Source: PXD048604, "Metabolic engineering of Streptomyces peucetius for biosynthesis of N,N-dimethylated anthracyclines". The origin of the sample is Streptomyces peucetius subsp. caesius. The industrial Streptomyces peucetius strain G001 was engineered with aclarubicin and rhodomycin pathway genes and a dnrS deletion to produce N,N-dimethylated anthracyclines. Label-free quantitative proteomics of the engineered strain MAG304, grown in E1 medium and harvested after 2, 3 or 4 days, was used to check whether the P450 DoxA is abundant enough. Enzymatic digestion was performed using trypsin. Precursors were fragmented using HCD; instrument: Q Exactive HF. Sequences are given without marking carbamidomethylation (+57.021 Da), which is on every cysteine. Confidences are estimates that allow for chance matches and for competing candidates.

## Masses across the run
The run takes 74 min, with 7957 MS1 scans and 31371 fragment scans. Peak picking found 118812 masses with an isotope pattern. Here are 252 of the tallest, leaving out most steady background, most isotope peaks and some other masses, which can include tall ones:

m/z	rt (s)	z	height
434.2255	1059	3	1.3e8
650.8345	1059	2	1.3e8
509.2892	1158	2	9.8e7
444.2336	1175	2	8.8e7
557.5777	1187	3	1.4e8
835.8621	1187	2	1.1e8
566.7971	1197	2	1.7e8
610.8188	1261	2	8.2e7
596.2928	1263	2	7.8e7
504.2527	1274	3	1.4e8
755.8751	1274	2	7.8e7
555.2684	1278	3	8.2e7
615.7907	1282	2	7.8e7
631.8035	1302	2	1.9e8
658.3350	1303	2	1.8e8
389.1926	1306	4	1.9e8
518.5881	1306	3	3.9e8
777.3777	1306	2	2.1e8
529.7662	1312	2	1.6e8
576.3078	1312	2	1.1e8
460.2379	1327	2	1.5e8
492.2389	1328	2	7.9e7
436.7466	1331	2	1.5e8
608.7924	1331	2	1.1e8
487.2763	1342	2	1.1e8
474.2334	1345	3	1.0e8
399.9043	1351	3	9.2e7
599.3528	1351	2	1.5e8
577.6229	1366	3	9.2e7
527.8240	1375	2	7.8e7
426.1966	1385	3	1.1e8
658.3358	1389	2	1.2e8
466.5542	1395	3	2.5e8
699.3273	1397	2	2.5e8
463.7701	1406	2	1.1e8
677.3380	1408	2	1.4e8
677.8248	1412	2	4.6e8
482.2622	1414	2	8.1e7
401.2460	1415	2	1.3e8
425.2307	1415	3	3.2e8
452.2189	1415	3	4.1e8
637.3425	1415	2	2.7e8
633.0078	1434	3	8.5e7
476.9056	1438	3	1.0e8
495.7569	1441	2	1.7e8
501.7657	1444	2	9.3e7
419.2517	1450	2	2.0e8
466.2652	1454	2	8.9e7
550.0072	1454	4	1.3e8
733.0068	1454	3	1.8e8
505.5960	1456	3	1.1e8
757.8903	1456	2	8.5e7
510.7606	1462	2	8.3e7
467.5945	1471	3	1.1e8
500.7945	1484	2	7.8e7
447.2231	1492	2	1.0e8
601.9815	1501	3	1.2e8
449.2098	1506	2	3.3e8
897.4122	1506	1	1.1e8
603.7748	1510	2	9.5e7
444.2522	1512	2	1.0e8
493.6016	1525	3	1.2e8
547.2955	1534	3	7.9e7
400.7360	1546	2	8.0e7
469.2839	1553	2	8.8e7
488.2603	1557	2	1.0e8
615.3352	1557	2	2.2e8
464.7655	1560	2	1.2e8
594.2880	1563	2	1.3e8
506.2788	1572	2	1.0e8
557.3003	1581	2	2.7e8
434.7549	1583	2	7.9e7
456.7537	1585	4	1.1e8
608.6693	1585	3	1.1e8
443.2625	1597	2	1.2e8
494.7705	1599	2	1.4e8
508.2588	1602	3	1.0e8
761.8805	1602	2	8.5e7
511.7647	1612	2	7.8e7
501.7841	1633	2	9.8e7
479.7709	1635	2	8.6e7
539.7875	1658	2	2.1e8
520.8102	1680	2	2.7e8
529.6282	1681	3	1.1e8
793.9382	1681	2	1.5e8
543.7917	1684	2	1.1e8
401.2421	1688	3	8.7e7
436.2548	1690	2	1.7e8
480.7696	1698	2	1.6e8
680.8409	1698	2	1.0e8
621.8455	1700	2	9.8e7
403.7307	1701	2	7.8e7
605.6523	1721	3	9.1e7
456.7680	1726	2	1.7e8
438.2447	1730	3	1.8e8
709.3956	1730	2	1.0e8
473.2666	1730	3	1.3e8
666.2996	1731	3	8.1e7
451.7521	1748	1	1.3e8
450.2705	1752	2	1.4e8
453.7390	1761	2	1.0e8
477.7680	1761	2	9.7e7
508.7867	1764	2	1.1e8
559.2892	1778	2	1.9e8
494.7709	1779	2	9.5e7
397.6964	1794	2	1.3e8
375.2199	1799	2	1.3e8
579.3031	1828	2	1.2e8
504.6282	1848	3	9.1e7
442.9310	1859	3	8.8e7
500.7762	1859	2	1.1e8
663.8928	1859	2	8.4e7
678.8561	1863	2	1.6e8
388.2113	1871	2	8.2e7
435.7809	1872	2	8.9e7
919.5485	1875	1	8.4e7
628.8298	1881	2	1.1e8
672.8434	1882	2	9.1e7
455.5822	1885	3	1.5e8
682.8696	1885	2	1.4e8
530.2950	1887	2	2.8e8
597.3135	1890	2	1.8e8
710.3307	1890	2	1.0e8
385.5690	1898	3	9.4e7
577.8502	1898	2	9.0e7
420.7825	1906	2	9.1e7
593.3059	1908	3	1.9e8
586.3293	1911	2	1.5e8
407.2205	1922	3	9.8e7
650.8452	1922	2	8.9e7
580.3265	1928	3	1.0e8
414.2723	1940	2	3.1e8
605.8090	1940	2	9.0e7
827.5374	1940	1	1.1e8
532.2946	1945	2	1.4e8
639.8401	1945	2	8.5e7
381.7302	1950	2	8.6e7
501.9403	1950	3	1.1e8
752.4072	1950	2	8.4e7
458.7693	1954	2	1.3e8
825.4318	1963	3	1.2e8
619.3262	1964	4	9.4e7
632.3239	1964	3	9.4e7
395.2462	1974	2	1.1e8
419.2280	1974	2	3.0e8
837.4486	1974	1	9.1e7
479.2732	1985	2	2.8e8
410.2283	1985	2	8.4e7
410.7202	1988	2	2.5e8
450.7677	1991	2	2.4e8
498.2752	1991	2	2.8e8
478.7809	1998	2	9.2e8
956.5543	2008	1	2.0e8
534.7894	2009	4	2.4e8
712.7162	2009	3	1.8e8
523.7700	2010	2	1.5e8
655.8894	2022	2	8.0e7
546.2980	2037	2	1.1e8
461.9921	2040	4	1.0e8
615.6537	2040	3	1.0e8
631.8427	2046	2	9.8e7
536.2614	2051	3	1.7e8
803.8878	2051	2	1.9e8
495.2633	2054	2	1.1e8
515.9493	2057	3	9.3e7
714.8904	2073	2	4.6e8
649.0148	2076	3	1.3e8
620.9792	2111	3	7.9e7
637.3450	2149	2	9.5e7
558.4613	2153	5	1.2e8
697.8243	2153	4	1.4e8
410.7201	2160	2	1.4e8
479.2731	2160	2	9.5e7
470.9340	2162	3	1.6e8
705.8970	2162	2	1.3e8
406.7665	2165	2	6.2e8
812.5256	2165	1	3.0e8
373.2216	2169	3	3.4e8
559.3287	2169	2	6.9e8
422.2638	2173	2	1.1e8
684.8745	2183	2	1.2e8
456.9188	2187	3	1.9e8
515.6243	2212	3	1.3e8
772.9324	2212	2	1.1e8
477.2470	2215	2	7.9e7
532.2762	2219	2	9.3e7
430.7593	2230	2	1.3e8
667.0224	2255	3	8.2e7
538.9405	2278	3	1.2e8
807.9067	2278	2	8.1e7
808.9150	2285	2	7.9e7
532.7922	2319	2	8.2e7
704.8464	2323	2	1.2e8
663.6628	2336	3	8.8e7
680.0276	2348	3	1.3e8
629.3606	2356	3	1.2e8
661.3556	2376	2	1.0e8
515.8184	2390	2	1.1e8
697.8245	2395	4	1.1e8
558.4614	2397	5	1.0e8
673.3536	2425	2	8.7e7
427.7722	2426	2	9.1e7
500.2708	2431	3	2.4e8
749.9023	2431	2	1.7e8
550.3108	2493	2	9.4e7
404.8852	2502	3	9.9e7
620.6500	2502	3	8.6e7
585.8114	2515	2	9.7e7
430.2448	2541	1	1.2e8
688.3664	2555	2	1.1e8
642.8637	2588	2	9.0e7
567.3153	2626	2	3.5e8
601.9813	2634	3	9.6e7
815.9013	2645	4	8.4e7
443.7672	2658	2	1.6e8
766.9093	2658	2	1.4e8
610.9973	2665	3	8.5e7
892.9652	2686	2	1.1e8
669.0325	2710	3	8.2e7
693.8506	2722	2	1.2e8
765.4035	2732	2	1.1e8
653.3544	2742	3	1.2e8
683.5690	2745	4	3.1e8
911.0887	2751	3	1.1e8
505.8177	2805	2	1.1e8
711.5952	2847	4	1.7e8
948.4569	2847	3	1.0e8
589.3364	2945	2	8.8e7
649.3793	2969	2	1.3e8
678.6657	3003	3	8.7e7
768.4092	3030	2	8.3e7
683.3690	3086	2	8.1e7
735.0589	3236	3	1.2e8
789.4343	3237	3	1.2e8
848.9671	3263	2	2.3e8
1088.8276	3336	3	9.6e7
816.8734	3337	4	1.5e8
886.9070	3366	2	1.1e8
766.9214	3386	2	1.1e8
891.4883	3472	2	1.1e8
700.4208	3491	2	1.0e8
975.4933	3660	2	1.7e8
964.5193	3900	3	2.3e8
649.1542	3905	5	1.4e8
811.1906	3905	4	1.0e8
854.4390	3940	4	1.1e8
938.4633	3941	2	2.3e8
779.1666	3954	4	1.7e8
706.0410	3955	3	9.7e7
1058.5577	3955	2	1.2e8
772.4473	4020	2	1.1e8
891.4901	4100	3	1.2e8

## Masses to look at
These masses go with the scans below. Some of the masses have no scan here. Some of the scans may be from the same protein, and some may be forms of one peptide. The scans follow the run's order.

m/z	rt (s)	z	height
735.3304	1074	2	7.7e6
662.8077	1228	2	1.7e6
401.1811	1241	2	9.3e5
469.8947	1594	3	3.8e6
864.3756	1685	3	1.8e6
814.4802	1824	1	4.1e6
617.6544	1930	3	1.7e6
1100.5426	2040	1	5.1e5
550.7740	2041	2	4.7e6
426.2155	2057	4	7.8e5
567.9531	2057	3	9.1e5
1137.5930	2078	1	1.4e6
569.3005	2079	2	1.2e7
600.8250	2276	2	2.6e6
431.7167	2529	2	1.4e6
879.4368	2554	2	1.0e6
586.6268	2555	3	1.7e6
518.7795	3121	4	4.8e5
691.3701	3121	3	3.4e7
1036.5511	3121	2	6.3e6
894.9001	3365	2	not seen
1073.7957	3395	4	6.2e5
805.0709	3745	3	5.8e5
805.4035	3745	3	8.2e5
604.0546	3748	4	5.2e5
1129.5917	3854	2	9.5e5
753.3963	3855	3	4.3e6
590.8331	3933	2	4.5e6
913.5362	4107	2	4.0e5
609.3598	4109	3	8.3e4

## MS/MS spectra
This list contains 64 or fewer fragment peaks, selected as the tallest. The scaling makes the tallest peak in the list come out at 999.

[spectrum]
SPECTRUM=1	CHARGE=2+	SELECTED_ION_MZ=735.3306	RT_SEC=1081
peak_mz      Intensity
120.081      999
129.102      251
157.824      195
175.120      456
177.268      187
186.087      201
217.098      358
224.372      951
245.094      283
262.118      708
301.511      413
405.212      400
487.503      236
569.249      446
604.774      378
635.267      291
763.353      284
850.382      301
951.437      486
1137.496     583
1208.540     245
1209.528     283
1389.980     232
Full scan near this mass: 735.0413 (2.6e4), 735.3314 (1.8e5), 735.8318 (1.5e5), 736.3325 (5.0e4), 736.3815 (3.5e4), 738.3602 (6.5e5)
Peak labels: -
Best match: unassigned

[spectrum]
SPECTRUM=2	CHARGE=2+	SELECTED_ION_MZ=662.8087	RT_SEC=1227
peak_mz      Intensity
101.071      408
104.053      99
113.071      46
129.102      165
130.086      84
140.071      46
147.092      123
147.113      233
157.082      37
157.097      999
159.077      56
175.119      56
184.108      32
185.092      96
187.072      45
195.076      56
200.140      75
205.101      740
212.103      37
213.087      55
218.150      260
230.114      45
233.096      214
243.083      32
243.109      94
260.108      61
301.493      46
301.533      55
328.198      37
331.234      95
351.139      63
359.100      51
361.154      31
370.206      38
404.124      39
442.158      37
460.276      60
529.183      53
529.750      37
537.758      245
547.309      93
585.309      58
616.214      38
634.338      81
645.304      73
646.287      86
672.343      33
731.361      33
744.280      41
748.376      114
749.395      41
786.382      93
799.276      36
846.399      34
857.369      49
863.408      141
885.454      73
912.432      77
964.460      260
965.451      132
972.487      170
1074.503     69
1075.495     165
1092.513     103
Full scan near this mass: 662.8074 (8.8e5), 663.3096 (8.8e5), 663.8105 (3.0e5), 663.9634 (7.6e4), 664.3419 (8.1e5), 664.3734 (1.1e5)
Peak labels: y1 +K (147.11), y2 +A (218.15), y3 +I (331.23), y4 +E (460.28), y5 +S (547.31), y6 +S (634.34), y7 +N (748.38), y8 +D (863.41), y9 +T (964.46), y10 +Q (1092.51), b2 +TM (233.10), b3 +Q (361.15), y1-H2O (129.10), y1-NH3 (130.09), y2-H2O (200.14), y7-NH3 (731.36), y10-H2O (1074.50), y10-NH3 (1075.50), y10-H2O²⁺ (537.76), a2 (205.10), int. QT-H2O (212.10), int. QT (230.11), int. MQ (260.11), immonium Q (101.07), immonium M (104.05)
Best match: TMQTDNSSEIAK (very strong)
Source protein: Penicillin acylase family protein (OGH68_15010, A0ABY6I9K5)

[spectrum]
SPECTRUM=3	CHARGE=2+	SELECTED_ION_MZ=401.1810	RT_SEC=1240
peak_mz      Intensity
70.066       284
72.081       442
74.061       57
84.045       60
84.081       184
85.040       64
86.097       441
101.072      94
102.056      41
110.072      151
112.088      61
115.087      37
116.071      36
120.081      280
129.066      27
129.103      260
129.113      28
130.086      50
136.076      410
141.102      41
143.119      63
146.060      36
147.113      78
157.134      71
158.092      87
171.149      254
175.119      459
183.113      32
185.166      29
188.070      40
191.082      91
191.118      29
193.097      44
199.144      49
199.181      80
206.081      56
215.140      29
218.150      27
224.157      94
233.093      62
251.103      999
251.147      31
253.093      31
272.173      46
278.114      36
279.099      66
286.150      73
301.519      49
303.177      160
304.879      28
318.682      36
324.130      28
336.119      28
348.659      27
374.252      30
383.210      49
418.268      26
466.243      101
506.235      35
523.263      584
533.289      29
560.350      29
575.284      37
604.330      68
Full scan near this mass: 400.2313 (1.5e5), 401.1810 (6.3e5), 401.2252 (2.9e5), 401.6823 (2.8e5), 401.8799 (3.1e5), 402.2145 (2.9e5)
Peak labels: y1 +R (175.12), y3 +GA (303.18), y4 +Y (466.24), y5 +G (523.26), b2 +DY (279.10), b3 +G (336.12), y1-NH3 (158.09), y3-NH3 (286.15), y5-NH3 (506.24), a2 (251.10), int. GA-CO (101.07), int. GA (129.07), int. GYG (278.11), immonium R-NH3 (112.09), immonium R (129.11), immonium Y (136.08)
Best match: DYGYGAR (strong)
Source protein: Penicillin acylase family protein (OGH68_15010, A0ABY6I9K5)

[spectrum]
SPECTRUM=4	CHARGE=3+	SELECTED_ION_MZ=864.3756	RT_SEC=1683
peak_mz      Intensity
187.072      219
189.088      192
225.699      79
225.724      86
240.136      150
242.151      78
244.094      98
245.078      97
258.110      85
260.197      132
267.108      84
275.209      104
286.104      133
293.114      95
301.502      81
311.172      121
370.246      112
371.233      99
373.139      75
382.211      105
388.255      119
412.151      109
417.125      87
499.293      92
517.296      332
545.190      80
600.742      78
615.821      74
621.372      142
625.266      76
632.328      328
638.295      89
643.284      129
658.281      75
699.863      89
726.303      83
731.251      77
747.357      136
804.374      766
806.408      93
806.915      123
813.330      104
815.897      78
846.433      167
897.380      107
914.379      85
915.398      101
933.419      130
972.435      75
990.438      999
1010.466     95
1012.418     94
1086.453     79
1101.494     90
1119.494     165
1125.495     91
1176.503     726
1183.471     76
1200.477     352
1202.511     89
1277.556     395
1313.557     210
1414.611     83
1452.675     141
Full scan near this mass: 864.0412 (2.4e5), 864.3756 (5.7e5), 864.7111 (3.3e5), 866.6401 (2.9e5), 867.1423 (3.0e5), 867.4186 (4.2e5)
Peak labels: y2 +IK (260.20), y3 +Q (388.26), y4 +E (517.30), y5 +D (632.33), y6 +D (747.36), y7 +G (804.37), y8 +E (933.42), y9 +G (990.44), y10 +E (1119.49), y11 +G (1176.50), y12 +T (1277.56), b2 +ST (189.09), b8 (813.33), b9 +T (914.38), b11 +GD (1086.45), b12 +N (1200.48), b12²⁺ (600.74), b13 +L (1313.56), b14 +T (1414.61), y3-H2O (370.25), y3-NH3 (371.23), y4-H2O (499.29), y8-H2O (915.40), y9-H2O (972.44), b3-H2O (286.10), b7-H2O (658.28), b12-NH3 (1183.47), int. GE (187.07), int. QI (242.15), int. GEG (244.09), int. DE (245.08), int. EQ (258.11), int. EH (267.11), int. DEQ (373.14), int. EGDD (417.13)
Best match: STDGSVEHTGDNLTGEGEGDDEQIK with an M+1 precursor (very strong)

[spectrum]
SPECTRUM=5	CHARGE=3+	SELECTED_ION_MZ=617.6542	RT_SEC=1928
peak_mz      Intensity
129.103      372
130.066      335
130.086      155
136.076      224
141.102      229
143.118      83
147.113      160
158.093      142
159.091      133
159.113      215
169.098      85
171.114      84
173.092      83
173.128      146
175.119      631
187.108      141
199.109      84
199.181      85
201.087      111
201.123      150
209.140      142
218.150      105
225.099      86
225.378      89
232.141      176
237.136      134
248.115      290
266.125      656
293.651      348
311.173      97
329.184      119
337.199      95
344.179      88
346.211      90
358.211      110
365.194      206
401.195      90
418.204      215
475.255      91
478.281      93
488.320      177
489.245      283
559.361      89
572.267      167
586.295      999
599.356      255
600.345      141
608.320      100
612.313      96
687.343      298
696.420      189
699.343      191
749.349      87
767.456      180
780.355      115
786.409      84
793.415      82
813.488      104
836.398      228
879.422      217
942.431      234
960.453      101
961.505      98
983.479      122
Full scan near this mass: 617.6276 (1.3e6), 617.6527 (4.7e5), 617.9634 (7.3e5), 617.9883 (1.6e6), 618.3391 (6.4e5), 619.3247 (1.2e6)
Peak labels: y1 +K (147.11), y2 +A (218.15), y3 +Q (346.21), y4 +E (475.26), y5 +H (612.31), y6 +S (699.34), y7 +H (836.40), y8 +F (983.48), y11²⁺ +INY (687.34), y13²⁺ +VL (793.42), b3 +GAH (266.13), b4 +V (365.19), b5 +L (478.28), y1-H2O (129.10), y1-NH3 (130.09), y2-NH3 (201.12), y3-NH3 (329.18), b3-H2O (248.12), a4 (337.20), immonium Y (136.08)
Best match: GAHVLINYFHSHEQAK (strong)

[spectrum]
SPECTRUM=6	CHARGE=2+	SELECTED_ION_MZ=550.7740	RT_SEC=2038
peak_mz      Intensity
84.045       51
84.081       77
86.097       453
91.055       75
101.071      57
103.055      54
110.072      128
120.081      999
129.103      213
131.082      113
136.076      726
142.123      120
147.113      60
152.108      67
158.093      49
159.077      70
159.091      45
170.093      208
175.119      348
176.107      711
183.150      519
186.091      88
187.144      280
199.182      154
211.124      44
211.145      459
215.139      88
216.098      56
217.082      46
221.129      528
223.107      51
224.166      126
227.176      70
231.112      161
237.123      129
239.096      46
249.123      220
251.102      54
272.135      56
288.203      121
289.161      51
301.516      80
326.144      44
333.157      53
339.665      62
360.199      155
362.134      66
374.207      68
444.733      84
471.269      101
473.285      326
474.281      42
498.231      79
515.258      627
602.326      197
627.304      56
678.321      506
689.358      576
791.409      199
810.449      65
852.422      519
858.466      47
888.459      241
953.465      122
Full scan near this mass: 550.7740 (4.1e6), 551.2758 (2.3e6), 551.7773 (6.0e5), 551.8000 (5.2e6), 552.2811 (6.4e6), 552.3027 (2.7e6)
Peak labels: y1 +R (175.12), y2 +N (289.16), y3 +A (360.20), y4 +I (473.29), y5 +E (602.33), y6 +S (689.36), y7 +Y (852.42), y8 +T (953.47), b2 +FT (249.12), y1-NH3 (158.09), y2-NH3 (272.14), b2-H2O (231.11), a2 (221.13), int. SE (217.08), int. YS-CO (223.11), int. YS (251.10), immonium E-H2O (84.05), immonium L/I (86.10), immonium F (120.08), immonium Y (136.08)
Best match: FTYSEIANR (very strong)
Source protein: Protein-export membrane protein SecF (secF, A0ABY6I2W2)

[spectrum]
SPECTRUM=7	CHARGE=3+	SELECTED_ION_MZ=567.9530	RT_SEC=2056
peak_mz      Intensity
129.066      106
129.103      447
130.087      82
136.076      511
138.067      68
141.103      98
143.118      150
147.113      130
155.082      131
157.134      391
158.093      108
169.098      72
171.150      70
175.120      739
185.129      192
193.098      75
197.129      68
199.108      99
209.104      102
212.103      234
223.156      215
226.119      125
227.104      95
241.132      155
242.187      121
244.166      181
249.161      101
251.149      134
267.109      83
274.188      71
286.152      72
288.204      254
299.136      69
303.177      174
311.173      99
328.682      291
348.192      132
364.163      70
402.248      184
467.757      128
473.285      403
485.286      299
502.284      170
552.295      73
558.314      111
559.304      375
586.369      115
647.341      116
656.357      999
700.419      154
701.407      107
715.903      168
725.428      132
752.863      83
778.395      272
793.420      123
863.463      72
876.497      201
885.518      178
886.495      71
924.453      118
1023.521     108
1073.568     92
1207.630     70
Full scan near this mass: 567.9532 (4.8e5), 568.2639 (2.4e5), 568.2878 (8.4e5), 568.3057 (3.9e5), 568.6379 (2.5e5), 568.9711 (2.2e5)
Peak labels: y1 +R (175.12), y2 +V (274.19), y4 +PM (502.28), y5 +G (559.30), y6 +P (656.36), y6²⁺ (328.68), y7 +H (793.42), y8 +M (924.45), y9 +V (1023.52), b7 (778.40), y1-NH3 (158.09), int. PEH (364.16)
Best match: MPEHAIVMHPGPMVR (very strong)
Another precursor seems to contribute: AIYAPNSTGQNLAVQR/3 at m/z 568.31, with b2 (185.13), y2 (303.18), b3 (348.19), y3 (402.25), y4 (473.29), y5 (586.37), y10 (1073.57)

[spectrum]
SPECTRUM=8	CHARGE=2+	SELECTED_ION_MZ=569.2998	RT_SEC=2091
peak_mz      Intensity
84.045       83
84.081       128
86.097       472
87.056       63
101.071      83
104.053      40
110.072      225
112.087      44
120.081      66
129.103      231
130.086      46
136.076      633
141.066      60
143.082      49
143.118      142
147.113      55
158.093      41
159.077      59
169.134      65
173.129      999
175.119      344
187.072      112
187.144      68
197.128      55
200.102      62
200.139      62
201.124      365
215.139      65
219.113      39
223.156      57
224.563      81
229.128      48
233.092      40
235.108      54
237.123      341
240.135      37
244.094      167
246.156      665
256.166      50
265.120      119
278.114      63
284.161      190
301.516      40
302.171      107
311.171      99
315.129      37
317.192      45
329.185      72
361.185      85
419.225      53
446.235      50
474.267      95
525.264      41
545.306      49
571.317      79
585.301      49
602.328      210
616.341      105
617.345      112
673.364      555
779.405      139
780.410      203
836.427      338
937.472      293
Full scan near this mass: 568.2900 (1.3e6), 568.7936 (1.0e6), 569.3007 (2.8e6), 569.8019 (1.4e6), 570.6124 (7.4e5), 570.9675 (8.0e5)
Peak labels: y1 +R (175.12), y2 +A (246.16), y3 +D (361.19), y4 +L (474.27), y5 +Q (602.33), y6 +A (673.36), y7 +Y (836.43), y8 +T (937.47), b2 +SL (201.12), b3 +T (302.17), y1-NH3 (158.09), y2-NH3 (229.13), y5-NH3 (585.30), b3-H2O (284.16), a2 (173.13), int. DA-CO (159.08), int. DA (187.07), int. LT-CO (187.14), int. LT-H2O (197.13), int. AQ (200.10), int. LT (215.14), int. YA (235.11), int. TY-CO (237.12), int. TY (265.12), immonium Q-NH3 (84.05), immonium L/I (86.10), immonium Q (101.07), immonium R-NH3 (112.09), immonium Y (136.08)
Best match: SLTYAQLDAR (very strong)

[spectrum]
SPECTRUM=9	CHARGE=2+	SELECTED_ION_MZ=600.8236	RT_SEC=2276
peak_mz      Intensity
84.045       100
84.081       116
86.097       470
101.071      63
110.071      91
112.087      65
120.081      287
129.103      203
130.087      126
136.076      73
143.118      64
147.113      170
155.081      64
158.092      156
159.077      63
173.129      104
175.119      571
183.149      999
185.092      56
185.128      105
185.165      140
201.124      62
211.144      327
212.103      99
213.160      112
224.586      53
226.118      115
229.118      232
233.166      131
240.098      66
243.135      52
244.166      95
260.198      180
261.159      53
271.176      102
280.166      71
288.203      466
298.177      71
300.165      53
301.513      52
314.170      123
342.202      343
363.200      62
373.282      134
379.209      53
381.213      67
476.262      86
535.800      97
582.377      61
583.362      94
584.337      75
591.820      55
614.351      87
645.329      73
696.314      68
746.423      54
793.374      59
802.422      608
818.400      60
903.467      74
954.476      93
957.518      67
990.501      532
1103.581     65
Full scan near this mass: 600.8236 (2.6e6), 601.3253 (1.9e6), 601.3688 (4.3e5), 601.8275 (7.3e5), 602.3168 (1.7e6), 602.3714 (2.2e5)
Peak labels: y1 +R (175.12), y3 +FG (379.21), y4 +P (476.26), y7 +PQT (802.42), y8 +T (903.47), y9 +S (990.50), y10 +I (1103.58), b2 +PI (211.14), b3 +S (298.18), y1-NH3 (158.09), b3-H2O (280.17), b4-H2O (381.21), a2 (183.15), precursor-H2O²⁺ (591.82), int. IS-CO (173.13), int. IS (201.12), int. PQ (226.12), immonium Q-NH3 (84.05), immonium L/I (86.10), immonium Q (101.07), immonium R-NH3 (112.09), immonium F (120.08)
Best match: PISTPQTPFGR (very strong)
Source protein: 4-hydroxy-tetrahydrodipicolinate synthase (dapA, A0ABY6ICP1)

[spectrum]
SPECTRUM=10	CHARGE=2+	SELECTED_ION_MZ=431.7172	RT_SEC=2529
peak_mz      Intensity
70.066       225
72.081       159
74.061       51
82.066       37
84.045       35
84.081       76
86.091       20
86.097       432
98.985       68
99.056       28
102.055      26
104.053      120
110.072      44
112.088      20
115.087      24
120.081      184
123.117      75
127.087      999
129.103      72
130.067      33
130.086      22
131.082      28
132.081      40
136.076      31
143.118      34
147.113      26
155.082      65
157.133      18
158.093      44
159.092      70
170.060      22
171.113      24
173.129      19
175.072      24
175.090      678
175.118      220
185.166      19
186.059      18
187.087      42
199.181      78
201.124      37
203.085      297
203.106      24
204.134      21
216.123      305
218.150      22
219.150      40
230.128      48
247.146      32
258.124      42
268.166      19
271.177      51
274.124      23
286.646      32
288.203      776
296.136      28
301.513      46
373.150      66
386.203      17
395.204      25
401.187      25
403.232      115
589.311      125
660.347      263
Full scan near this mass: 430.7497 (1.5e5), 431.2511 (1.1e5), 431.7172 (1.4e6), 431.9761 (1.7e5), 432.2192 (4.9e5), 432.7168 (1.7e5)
Peak labels: y1 +R (175.12), y2 +L (288.20), y3 +D (403.23), y4 +W (589.31), y5 +A (660.35), b2 +AM (203.09), b3 +A (274.12), y1-NH3 (158.09), y2-NH3 (271.18), y3-NH3 (386.20), y4-NH3²⁺ (286.65), a2 (175.09), int. AW-CO (230.13), int. AW (258.12), int. AWD (373.15), immonium L/I (86.10), immonium M (104.05), immonium R-NH3 (112.09), immonium W (159.09)
Best match: AMAWDLR (very strong)
Source protein: Penicillin acylase family protein (OGH68_15010, A0ABY6I9K5)

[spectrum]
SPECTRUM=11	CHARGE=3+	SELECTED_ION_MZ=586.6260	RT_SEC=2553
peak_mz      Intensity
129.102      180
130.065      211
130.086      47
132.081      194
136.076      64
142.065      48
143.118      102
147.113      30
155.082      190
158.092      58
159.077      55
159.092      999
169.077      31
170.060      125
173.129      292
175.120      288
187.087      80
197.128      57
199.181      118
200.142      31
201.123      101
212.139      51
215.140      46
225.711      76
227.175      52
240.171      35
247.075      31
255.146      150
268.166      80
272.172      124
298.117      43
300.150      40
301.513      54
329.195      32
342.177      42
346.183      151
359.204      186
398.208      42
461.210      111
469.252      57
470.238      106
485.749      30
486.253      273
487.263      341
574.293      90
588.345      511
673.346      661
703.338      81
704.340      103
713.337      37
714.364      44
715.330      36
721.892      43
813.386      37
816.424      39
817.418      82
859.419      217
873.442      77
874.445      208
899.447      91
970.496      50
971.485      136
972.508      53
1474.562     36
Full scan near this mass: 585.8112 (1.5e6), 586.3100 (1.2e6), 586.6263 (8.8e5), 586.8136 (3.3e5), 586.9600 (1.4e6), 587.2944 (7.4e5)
Peak labels: y1 +R (175.12), y2 +P (272.17), y3 +S (359.20), y4 +Q (487.26), y5 +W (673.35), y6 +W (859.42), b2 +LL (227.18), b6 (714.36), b8 +NA (899.45), y1-NH3 (158.09), y2-NH3 (255.15), y3-NH3 (342.18), y4-H2O (469.25), y4-NH3 (470.24), a2 (199.18), int. LKDE (486.25), immonium W (159.09)
Best match: LLKDEDNAWWQSPR (very strong)
Source protein: Penicillin acylase family protein (OGH68_15010, A0ABY6I9K5)
Another precursor seems to contribute: SLPGLEIDGNR/2 at m/z 585.81, with b2 (201.12), y3 (346.18), y4 (461.21), y5 (574.29), y6 (703.34), y7 (816.42), y8 (873.44), y9 (970.50)

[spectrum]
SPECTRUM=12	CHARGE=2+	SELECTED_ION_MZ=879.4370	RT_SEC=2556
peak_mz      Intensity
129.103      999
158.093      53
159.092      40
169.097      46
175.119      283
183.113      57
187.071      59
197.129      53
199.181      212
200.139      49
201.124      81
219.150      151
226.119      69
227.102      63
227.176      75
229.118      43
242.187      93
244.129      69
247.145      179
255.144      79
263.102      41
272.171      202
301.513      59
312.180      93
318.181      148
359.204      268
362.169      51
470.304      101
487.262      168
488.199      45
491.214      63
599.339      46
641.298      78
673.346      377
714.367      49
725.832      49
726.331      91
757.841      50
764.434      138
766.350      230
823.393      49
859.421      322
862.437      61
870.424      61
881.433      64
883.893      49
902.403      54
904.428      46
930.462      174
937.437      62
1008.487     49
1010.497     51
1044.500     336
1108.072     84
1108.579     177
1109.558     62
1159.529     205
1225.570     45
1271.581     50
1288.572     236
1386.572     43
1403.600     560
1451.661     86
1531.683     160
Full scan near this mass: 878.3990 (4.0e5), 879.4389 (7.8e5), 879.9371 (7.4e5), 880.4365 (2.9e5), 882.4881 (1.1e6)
The same neutral mass as scan 11, at another charge and at about the same time. Recurring here: scan 11's b2, b6, y1, y2, y3, y4, y5 and y6.
Peak labels: y1 +R (175.12), y2 +P (272.17), y3 +S (359.20), y4 +Q (487.26), y5 +W (673.35), y6 +W (859.42), y7 +A (930.46), y8 +N (1044.50), y9 +D (1159.53), y10 +E (1288.57), y11 +D (1403.60), y12 +K (1531.68), y12²⁺ (766.35), b2 +LL (227.18), b5 +KDE (599.34), b6 +D (714.37), y1-NH3 (158.09), y2-NH3 (255.14), y11-NH3 (1386.57), y12-NH3²⁺ (757.84), b8-H2O (881.43), a2 (199.18), precursor-H2O²⁺ (870.42), int. LK (242.19), int. KD (244.13), int. KDED (488.20), immonium W (159.09)
Best match: LLKDEDNAWWQSPR (very strong)
Source protein: Penicillin acylase family protein (OGH68_15010, A0ABY6I9K5)

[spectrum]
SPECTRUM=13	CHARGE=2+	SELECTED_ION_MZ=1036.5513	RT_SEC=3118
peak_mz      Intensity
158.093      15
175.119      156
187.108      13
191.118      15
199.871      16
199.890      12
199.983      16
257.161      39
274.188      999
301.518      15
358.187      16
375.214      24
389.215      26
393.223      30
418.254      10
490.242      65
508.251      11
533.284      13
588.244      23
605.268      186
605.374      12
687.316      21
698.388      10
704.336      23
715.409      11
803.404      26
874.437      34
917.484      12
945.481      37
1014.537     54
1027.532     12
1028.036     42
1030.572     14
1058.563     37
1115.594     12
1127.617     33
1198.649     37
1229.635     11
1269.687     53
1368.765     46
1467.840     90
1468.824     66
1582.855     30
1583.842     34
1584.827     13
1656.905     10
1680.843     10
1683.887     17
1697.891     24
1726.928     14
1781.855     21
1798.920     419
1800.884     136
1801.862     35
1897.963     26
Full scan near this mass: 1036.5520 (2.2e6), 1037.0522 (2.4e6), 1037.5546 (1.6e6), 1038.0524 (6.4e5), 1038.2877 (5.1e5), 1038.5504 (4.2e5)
Peak labels: y1 +R (175.12), y2 +V (274.19), y3 +D (389.22), y6 +NLV (715.41), y9 +GNQ (1014.54), y10 +I (1127.62), y11 +A (1198.65), y12 +A (1269.69), y13 +V (1368.77), y14 +V (1467.84), y15 +D (1582.86), y16 +D (1697.89), b3 +AFR (375.21), b4 +D (490.24), b5 +D (605.27), b6 +V (704.34), b7 +V (803.40), b8 +A (874.44), b9 +A (945.48), b10 +I (1058.56), b11 +G (1115.59), b12 +N (1229.64), b15 +QNL (1584.83), b16 +V (1683.89), b17 +D (1798.92), b18 +V (1897.96), y1-NH3 (158.09), y2-NH3 (257.16), y6-NH3 (698.39), y16-NH3 (1680.84), b3-NH3 (358.19), b5-NH3 (588.24), b6-NH3 (687.32), a2 (191.12), a9 (917.48), a10 (1030.57), precursor-H2O²⁺ (1027.53), precursor-NH3²⁺ (1028.04)
Best match: AFRDDVVAAIGNQNLVDVR (very strong)

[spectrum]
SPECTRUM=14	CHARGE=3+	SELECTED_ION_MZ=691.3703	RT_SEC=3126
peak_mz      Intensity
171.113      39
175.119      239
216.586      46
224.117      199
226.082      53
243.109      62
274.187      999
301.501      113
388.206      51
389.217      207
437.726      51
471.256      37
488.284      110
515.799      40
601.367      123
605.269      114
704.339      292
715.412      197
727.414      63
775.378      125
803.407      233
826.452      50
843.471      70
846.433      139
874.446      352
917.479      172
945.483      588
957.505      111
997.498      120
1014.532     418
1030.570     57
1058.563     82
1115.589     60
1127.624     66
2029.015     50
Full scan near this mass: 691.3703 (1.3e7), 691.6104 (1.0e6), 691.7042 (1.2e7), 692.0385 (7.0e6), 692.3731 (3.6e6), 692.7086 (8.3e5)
Same neutral mass as scan 13, at another charge and at about the same time. Shared peaks include scan 13's b10, b11, y1, y2, y3, y6, y9 and y10.
Peak labels: y1 +R (175.12), y2 +V (274.19), y3 +D (389.22), y4 +V (488.28), y5 +L (601.37), y6 +N (715.41), y7 +Q (843.47), y8 +N (957.51), y9 +G (1014.53), y10 +I (1127.62), b5 (605.27), b6 +V (704.34), b7 +V (803.41), b8 +A (874.45), b8²⁺ (437.73), b9 +A (945.48), b10 +I (1058.56), b11 +G (1115.59), y4-NH3 (471.26), y7-NH3 (826.45), y9-NH3 (997.50), a10 (1030.57), int. VA (171.11), int. NQ (243.11)
Best match: AFRDDVVAAIGNQNLVDVR (very strong)

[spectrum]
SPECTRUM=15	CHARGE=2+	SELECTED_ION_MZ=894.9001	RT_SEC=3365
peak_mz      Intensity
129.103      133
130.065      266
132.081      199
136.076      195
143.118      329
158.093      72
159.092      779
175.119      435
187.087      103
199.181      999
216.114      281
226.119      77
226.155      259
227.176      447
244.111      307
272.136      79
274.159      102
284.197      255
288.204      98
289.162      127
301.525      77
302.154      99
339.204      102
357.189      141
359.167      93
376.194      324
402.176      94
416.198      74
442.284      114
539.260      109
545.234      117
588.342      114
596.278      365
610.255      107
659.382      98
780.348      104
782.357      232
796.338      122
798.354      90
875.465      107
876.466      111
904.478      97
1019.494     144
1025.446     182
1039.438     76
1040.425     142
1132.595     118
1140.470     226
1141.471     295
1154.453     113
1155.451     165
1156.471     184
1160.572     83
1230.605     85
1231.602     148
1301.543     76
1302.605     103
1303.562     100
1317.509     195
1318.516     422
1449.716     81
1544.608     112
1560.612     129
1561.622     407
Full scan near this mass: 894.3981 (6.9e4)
Peak labels: -
Best match: unassigned

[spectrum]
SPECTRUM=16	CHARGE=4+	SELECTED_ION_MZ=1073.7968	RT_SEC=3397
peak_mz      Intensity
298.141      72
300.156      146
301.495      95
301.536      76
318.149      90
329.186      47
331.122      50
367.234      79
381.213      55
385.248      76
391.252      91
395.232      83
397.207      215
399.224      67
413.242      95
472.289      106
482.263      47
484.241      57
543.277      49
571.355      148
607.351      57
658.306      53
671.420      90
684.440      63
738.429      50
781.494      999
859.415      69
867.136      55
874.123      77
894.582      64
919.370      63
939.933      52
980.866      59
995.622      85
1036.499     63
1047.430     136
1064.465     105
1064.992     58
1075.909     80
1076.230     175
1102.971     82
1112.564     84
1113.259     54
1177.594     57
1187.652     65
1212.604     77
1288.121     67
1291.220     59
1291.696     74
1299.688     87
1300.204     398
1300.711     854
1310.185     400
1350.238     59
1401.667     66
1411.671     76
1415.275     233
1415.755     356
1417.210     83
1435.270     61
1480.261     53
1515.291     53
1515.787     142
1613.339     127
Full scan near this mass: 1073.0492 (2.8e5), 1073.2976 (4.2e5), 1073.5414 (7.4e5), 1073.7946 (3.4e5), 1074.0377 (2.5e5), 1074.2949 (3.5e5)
Peak labels: y4 (472.29), y5 +V (571.36), y6 +L (684.44), y7 +P (781.49), y7²⁺ (391.25), y8 +L (894.58), y9 +T (995.62), y23²⁺ (1310.19), y25²⁺ +PI (1415.28), y27²⁺ +AE (1515.29), y29²⁺ +PV (1613.34), y29³⁺ (1075.91), b5 (543.28), b6 +D (658.31), b9 +DYQ (1064.47), b8-NH3 (919.37), b9-NH3 (1047.43), int. AEP (298.14), int. VAE (300.16), int. PVAE (397.21), y27²⁺ M+1 (1515.79)
Best match: VLDNTDDYQPVAEPIPVAHSLRDEQTETCTLPLVVTPR with an M+3 precursor (strong)

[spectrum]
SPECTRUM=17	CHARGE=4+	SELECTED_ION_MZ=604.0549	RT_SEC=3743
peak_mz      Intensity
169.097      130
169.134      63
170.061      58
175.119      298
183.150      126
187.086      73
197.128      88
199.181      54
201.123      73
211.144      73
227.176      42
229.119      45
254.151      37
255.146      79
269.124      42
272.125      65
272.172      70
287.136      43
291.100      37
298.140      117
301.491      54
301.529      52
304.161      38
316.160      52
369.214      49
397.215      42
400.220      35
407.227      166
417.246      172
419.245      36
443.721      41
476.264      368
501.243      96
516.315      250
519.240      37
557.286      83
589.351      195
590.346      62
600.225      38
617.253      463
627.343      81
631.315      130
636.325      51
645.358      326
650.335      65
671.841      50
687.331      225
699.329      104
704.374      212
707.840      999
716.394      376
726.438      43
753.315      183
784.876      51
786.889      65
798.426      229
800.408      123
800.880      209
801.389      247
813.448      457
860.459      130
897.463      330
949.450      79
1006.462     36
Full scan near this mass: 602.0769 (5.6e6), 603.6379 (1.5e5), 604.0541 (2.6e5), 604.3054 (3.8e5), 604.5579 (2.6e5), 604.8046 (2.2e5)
Peak labels: y1 +R (175.12), y2 +E (304.16), y3 +L (417.25), y4 +V (516.32), y5 +E (645.36), y6 +A (716.39), y7 +P (813.45), y7²⁺ (407.23), b5 (617.25), b7²⁺ +IR (443.72), b9²⁺ +IN (557.29), b11²⁺ +WD (707.84), b12²⁺ +W (800.88), b15²⁺ +PAE (949.45), y2-NH3 (287.14), y3-NH3 (400.22), y5-H2O (627.34), b5-NH3 (600.23), b11-NH3²⁺ (699.33), int. PA (169.10), int. DI-CO (201.12), int. DI (229.12), int. PAE (298.14), b12²⁺ M+1 (801.39)
Best match: RSEEDIRINWDWPAEVLER (very strong)
Another precursor seems to contribute: LLEQM(ox)PAIPLWYYR/3 at m/z 603.66, with b2 (227.18), y3 (501.24), b5 (631.32), y4 (687.33), y5 (800.41), y6 (897.46)

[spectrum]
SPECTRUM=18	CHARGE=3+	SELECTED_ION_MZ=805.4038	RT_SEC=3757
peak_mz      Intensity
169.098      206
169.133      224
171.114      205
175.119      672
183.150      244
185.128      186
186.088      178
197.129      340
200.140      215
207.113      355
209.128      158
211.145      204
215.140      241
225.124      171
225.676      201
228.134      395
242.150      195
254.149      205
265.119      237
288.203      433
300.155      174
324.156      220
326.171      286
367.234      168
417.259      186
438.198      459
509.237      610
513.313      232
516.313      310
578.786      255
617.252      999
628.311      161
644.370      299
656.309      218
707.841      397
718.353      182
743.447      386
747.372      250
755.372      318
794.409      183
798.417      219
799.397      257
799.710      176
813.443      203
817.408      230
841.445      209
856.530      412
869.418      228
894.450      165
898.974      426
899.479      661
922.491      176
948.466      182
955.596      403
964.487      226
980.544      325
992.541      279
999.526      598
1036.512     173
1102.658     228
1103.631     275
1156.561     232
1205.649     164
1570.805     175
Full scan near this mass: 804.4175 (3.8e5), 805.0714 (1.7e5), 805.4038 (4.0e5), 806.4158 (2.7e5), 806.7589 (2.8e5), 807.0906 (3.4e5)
Peak labels: y1 +R (175.12), y3²⁺ +LE (209.13), y4 +V (516.31), y7 +PAE (813.44), y14²⁺ (898.97), b5 (617.25), b8 +IRI (999.53), b11²⁺ +NWD (707.84), y12-H2O²⁺ (755.37), b7-NH3 (869.42), precursor-NH3³⁺ (799.40), int. AEV (300.16), y14²⁺ M+1 (899.48)
Best match: RSEEDIRINWDWPAEVLER with an M+1 precursor (strong)

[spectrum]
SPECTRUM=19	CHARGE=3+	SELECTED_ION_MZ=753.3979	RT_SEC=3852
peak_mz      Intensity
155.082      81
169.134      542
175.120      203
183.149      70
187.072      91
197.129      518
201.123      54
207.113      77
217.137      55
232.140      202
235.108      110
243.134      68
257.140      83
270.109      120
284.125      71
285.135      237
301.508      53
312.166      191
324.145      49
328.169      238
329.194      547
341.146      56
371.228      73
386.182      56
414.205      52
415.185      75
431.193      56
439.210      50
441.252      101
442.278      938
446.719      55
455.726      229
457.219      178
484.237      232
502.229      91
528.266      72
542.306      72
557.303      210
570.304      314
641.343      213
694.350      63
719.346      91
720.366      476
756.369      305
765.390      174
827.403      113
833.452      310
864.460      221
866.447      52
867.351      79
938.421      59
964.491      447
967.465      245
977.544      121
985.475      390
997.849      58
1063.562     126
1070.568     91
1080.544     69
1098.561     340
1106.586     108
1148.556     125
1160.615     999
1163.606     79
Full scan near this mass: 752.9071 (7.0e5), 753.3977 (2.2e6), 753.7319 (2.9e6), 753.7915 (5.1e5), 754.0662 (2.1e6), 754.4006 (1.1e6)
Peak labels: y1 +R (175.12), y2 +G (232.14), y3 +P (329.19), y4 +I (442.28), y5 +D (557.30), y6 +Y (720.37), y7 +L (833.45), y8 +M (964.49), y9 +V (1063.56), y10 +P (1160.62), b2 +HF (285.14), b3 +T (386.18), b4 +A (457.22), b5 +I (570.30), b6 +A (641.34), b7 +D (756.37), b8 +A (827.40), b8²⁺ (414.21), b10 +TG (985.48), b11 +L (1098.56), y3-NH3 (312.17), b4-H2O (439.21), b9-H2O²⁺ (455.73), b10-H2O (967.47), b10-H2O²⁺ (484.24), b11-H2O (1080.54), a2 (257.14), a5 (542.31), a11 (1070.57), int. PG (155.08), int. PV-CO (169.13), int. AD (187.07), int. PV (197.13), int. PVM (328.17), int. LPVM (441.25), int. PVMLYD (719.35)
Best match: HFTAIADATGLPVMLYDIPGR (very strong)
Source protein: 4-hydroxy-tetrahydrodipicolinate synthase (dapA, A0ABY6ICP1)

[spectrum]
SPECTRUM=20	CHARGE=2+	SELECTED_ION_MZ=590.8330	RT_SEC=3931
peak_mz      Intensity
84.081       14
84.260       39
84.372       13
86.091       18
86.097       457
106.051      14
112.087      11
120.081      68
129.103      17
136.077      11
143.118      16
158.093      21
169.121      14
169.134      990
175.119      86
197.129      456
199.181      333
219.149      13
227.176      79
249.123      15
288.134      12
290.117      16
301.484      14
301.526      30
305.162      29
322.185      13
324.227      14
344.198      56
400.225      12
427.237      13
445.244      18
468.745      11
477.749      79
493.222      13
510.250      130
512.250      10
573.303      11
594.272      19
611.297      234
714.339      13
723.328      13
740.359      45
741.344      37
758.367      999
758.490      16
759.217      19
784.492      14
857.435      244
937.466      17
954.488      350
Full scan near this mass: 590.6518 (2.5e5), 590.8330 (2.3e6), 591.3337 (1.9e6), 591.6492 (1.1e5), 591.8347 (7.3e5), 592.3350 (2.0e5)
Peak labels: y1 +R (175.12), y2 +F (322.19), y4 +GM (510.25), y5 +T (611.30), y6 +F (758.37), y7 +V (857.44), y8 +P (954.49), y8²⁺ (477.75), b2 +LL (227.18), b3 +P (324.23), y1-NH3 (158.09), y2-NH3 (305.16), y4-NH3 (493.22), y5-NH3 (594.27), y6-H2O (740.36), y6-NH3 (741.34), y8-NH3 (937.47), y8-H2O²⁺ (468.75), a2 (199.18), int. PV-CO (169.13), int. PV (197.13), int. FT (249.12), int. TGM (290.12), int. PVF (344.20), int. PVFT (445.24), immonium L/I (86.10), immonium R-NH3 (112.09), immonium F (120.08)
Best match: LLPVFTGMFR (very strong)
Source protein: 4-hydroxy-tetrahydrodipicolinate synthase (dapA, A0ABY6ICP1)

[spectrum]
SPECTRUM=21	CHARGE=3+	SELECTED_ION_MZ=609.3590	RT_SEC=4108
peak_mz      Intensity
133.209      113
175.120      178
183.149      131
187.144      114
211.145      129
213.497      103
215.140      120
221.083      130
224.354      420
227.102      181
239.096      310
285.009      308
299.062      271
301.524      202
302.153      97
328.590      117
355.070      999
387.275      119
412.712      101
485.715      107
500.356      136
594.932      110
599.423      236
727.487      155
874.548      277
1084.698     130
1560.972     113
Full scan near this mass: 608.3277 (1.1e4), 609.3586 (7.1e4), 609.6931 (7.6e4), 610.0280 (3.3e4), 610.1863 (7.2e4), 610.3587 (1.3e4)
Peak labels: y1 +R (175.12), y3 +LV (387.28), y4 +L (500.36), y5 +V (599.42), y6 +Q (727.49), y7 +F (874.55), y9 +PL (1084.70), b2 +LT (215.14), a2 (187.14), int. PGF (302.15)
Best match: LTPEPGFPLFQVLLVR (very strong)

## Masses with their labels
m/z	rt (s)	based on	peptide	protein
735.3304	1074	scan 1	no label	-
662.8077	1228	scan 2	TMQTDNSSEIAK	Penicillin acylase family protein (A0ABY6I9K5)
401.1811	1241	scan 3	DYGYGAR	Penicillin acylase family protein (A0ABY6I9K5)
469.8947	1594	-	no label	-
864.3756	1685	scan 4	STDGSVEHTGDNLTGEGEGDDEQIK with an M+1 precursor	-
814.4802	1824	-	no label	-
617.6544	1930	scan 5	GAHVLINYFHSHEQAK	-
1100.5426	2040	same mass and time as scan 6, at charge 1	FTYSEIANR	secF
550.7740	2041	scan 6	FTYSEIANR	secF
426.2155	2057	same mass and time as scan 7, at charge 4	MPEHAIVMHPGPMVR	-
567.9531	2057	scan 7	MPEHAIVMHPGPMVR	-
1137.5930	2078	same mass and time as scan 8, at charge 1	SLTYAQLDAR	-
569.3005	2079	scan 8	SLTYAQLDAR	-
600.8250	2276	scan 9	PISTPQTPFGR	dapA
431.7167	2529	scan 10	AMAWDLR	Penicillin acylase family protein (A0ABY6I9K5)
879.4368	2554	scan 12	LLKDEDNAWWQSPR	Penicillin acylase family protein (A0ABY6I9K5)
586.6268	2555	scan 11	LLKDEDNAWWQSPR	Penicillin acylase family protein (A0ABY6I9K5)
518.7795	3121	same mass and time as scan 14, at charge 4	AFRDDVVAAIGNQNLVDVR	-
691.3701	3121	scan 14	AFRDDVVAAIGNQNLVDVR	-
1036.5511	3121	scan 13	AFRDDVVAAIGNQNLVDVR	-
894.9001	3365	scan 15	no label	-
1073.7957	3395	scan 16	VLDNTDDYQPVAEPIPVAHSLRDEQTETCTLPLVVTPR with an M+3 precursor	-
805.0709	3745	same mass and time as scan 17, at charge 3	RSEEDIRINWDWPAEVLER	-
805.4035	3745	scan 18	RSEEDIRINWDWPAEVLER with an M+1 precursor	-
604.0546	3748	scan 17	RSEEDIRINWDWPAEVLER	-
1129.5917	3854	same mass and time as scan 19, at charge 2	HFTAIADATGLPVMLYDIPGR	dapA
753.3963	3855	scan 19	HFTAIADATGLPVMLYDIPGR	dapA
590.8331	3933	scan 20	LLPVFTGMFR	dapA
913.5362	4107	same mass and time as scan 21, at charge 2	LTPEPGFPLFQVLLVR	-
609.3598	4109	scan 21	LTPEPGFPLFQVLLVR	-

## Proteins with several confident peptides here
- Scans 2, 3, 10, 11 and 12: 4 peptides of Penicillin acylase family protein (OGH68_15010, A0ABY6I9K5). These scans cover residues 199-205, 601-607, 632-643 and 754-767 of its 932 residues.
- Scans 9, 19 and 20: 3 peptides of 4-hydroxy-tetrahydrodipicolinate synthase (dapA, A0ABY6ICP1). These scans cover residues 3-13, 127-147 and 243-252 of its 299 residues.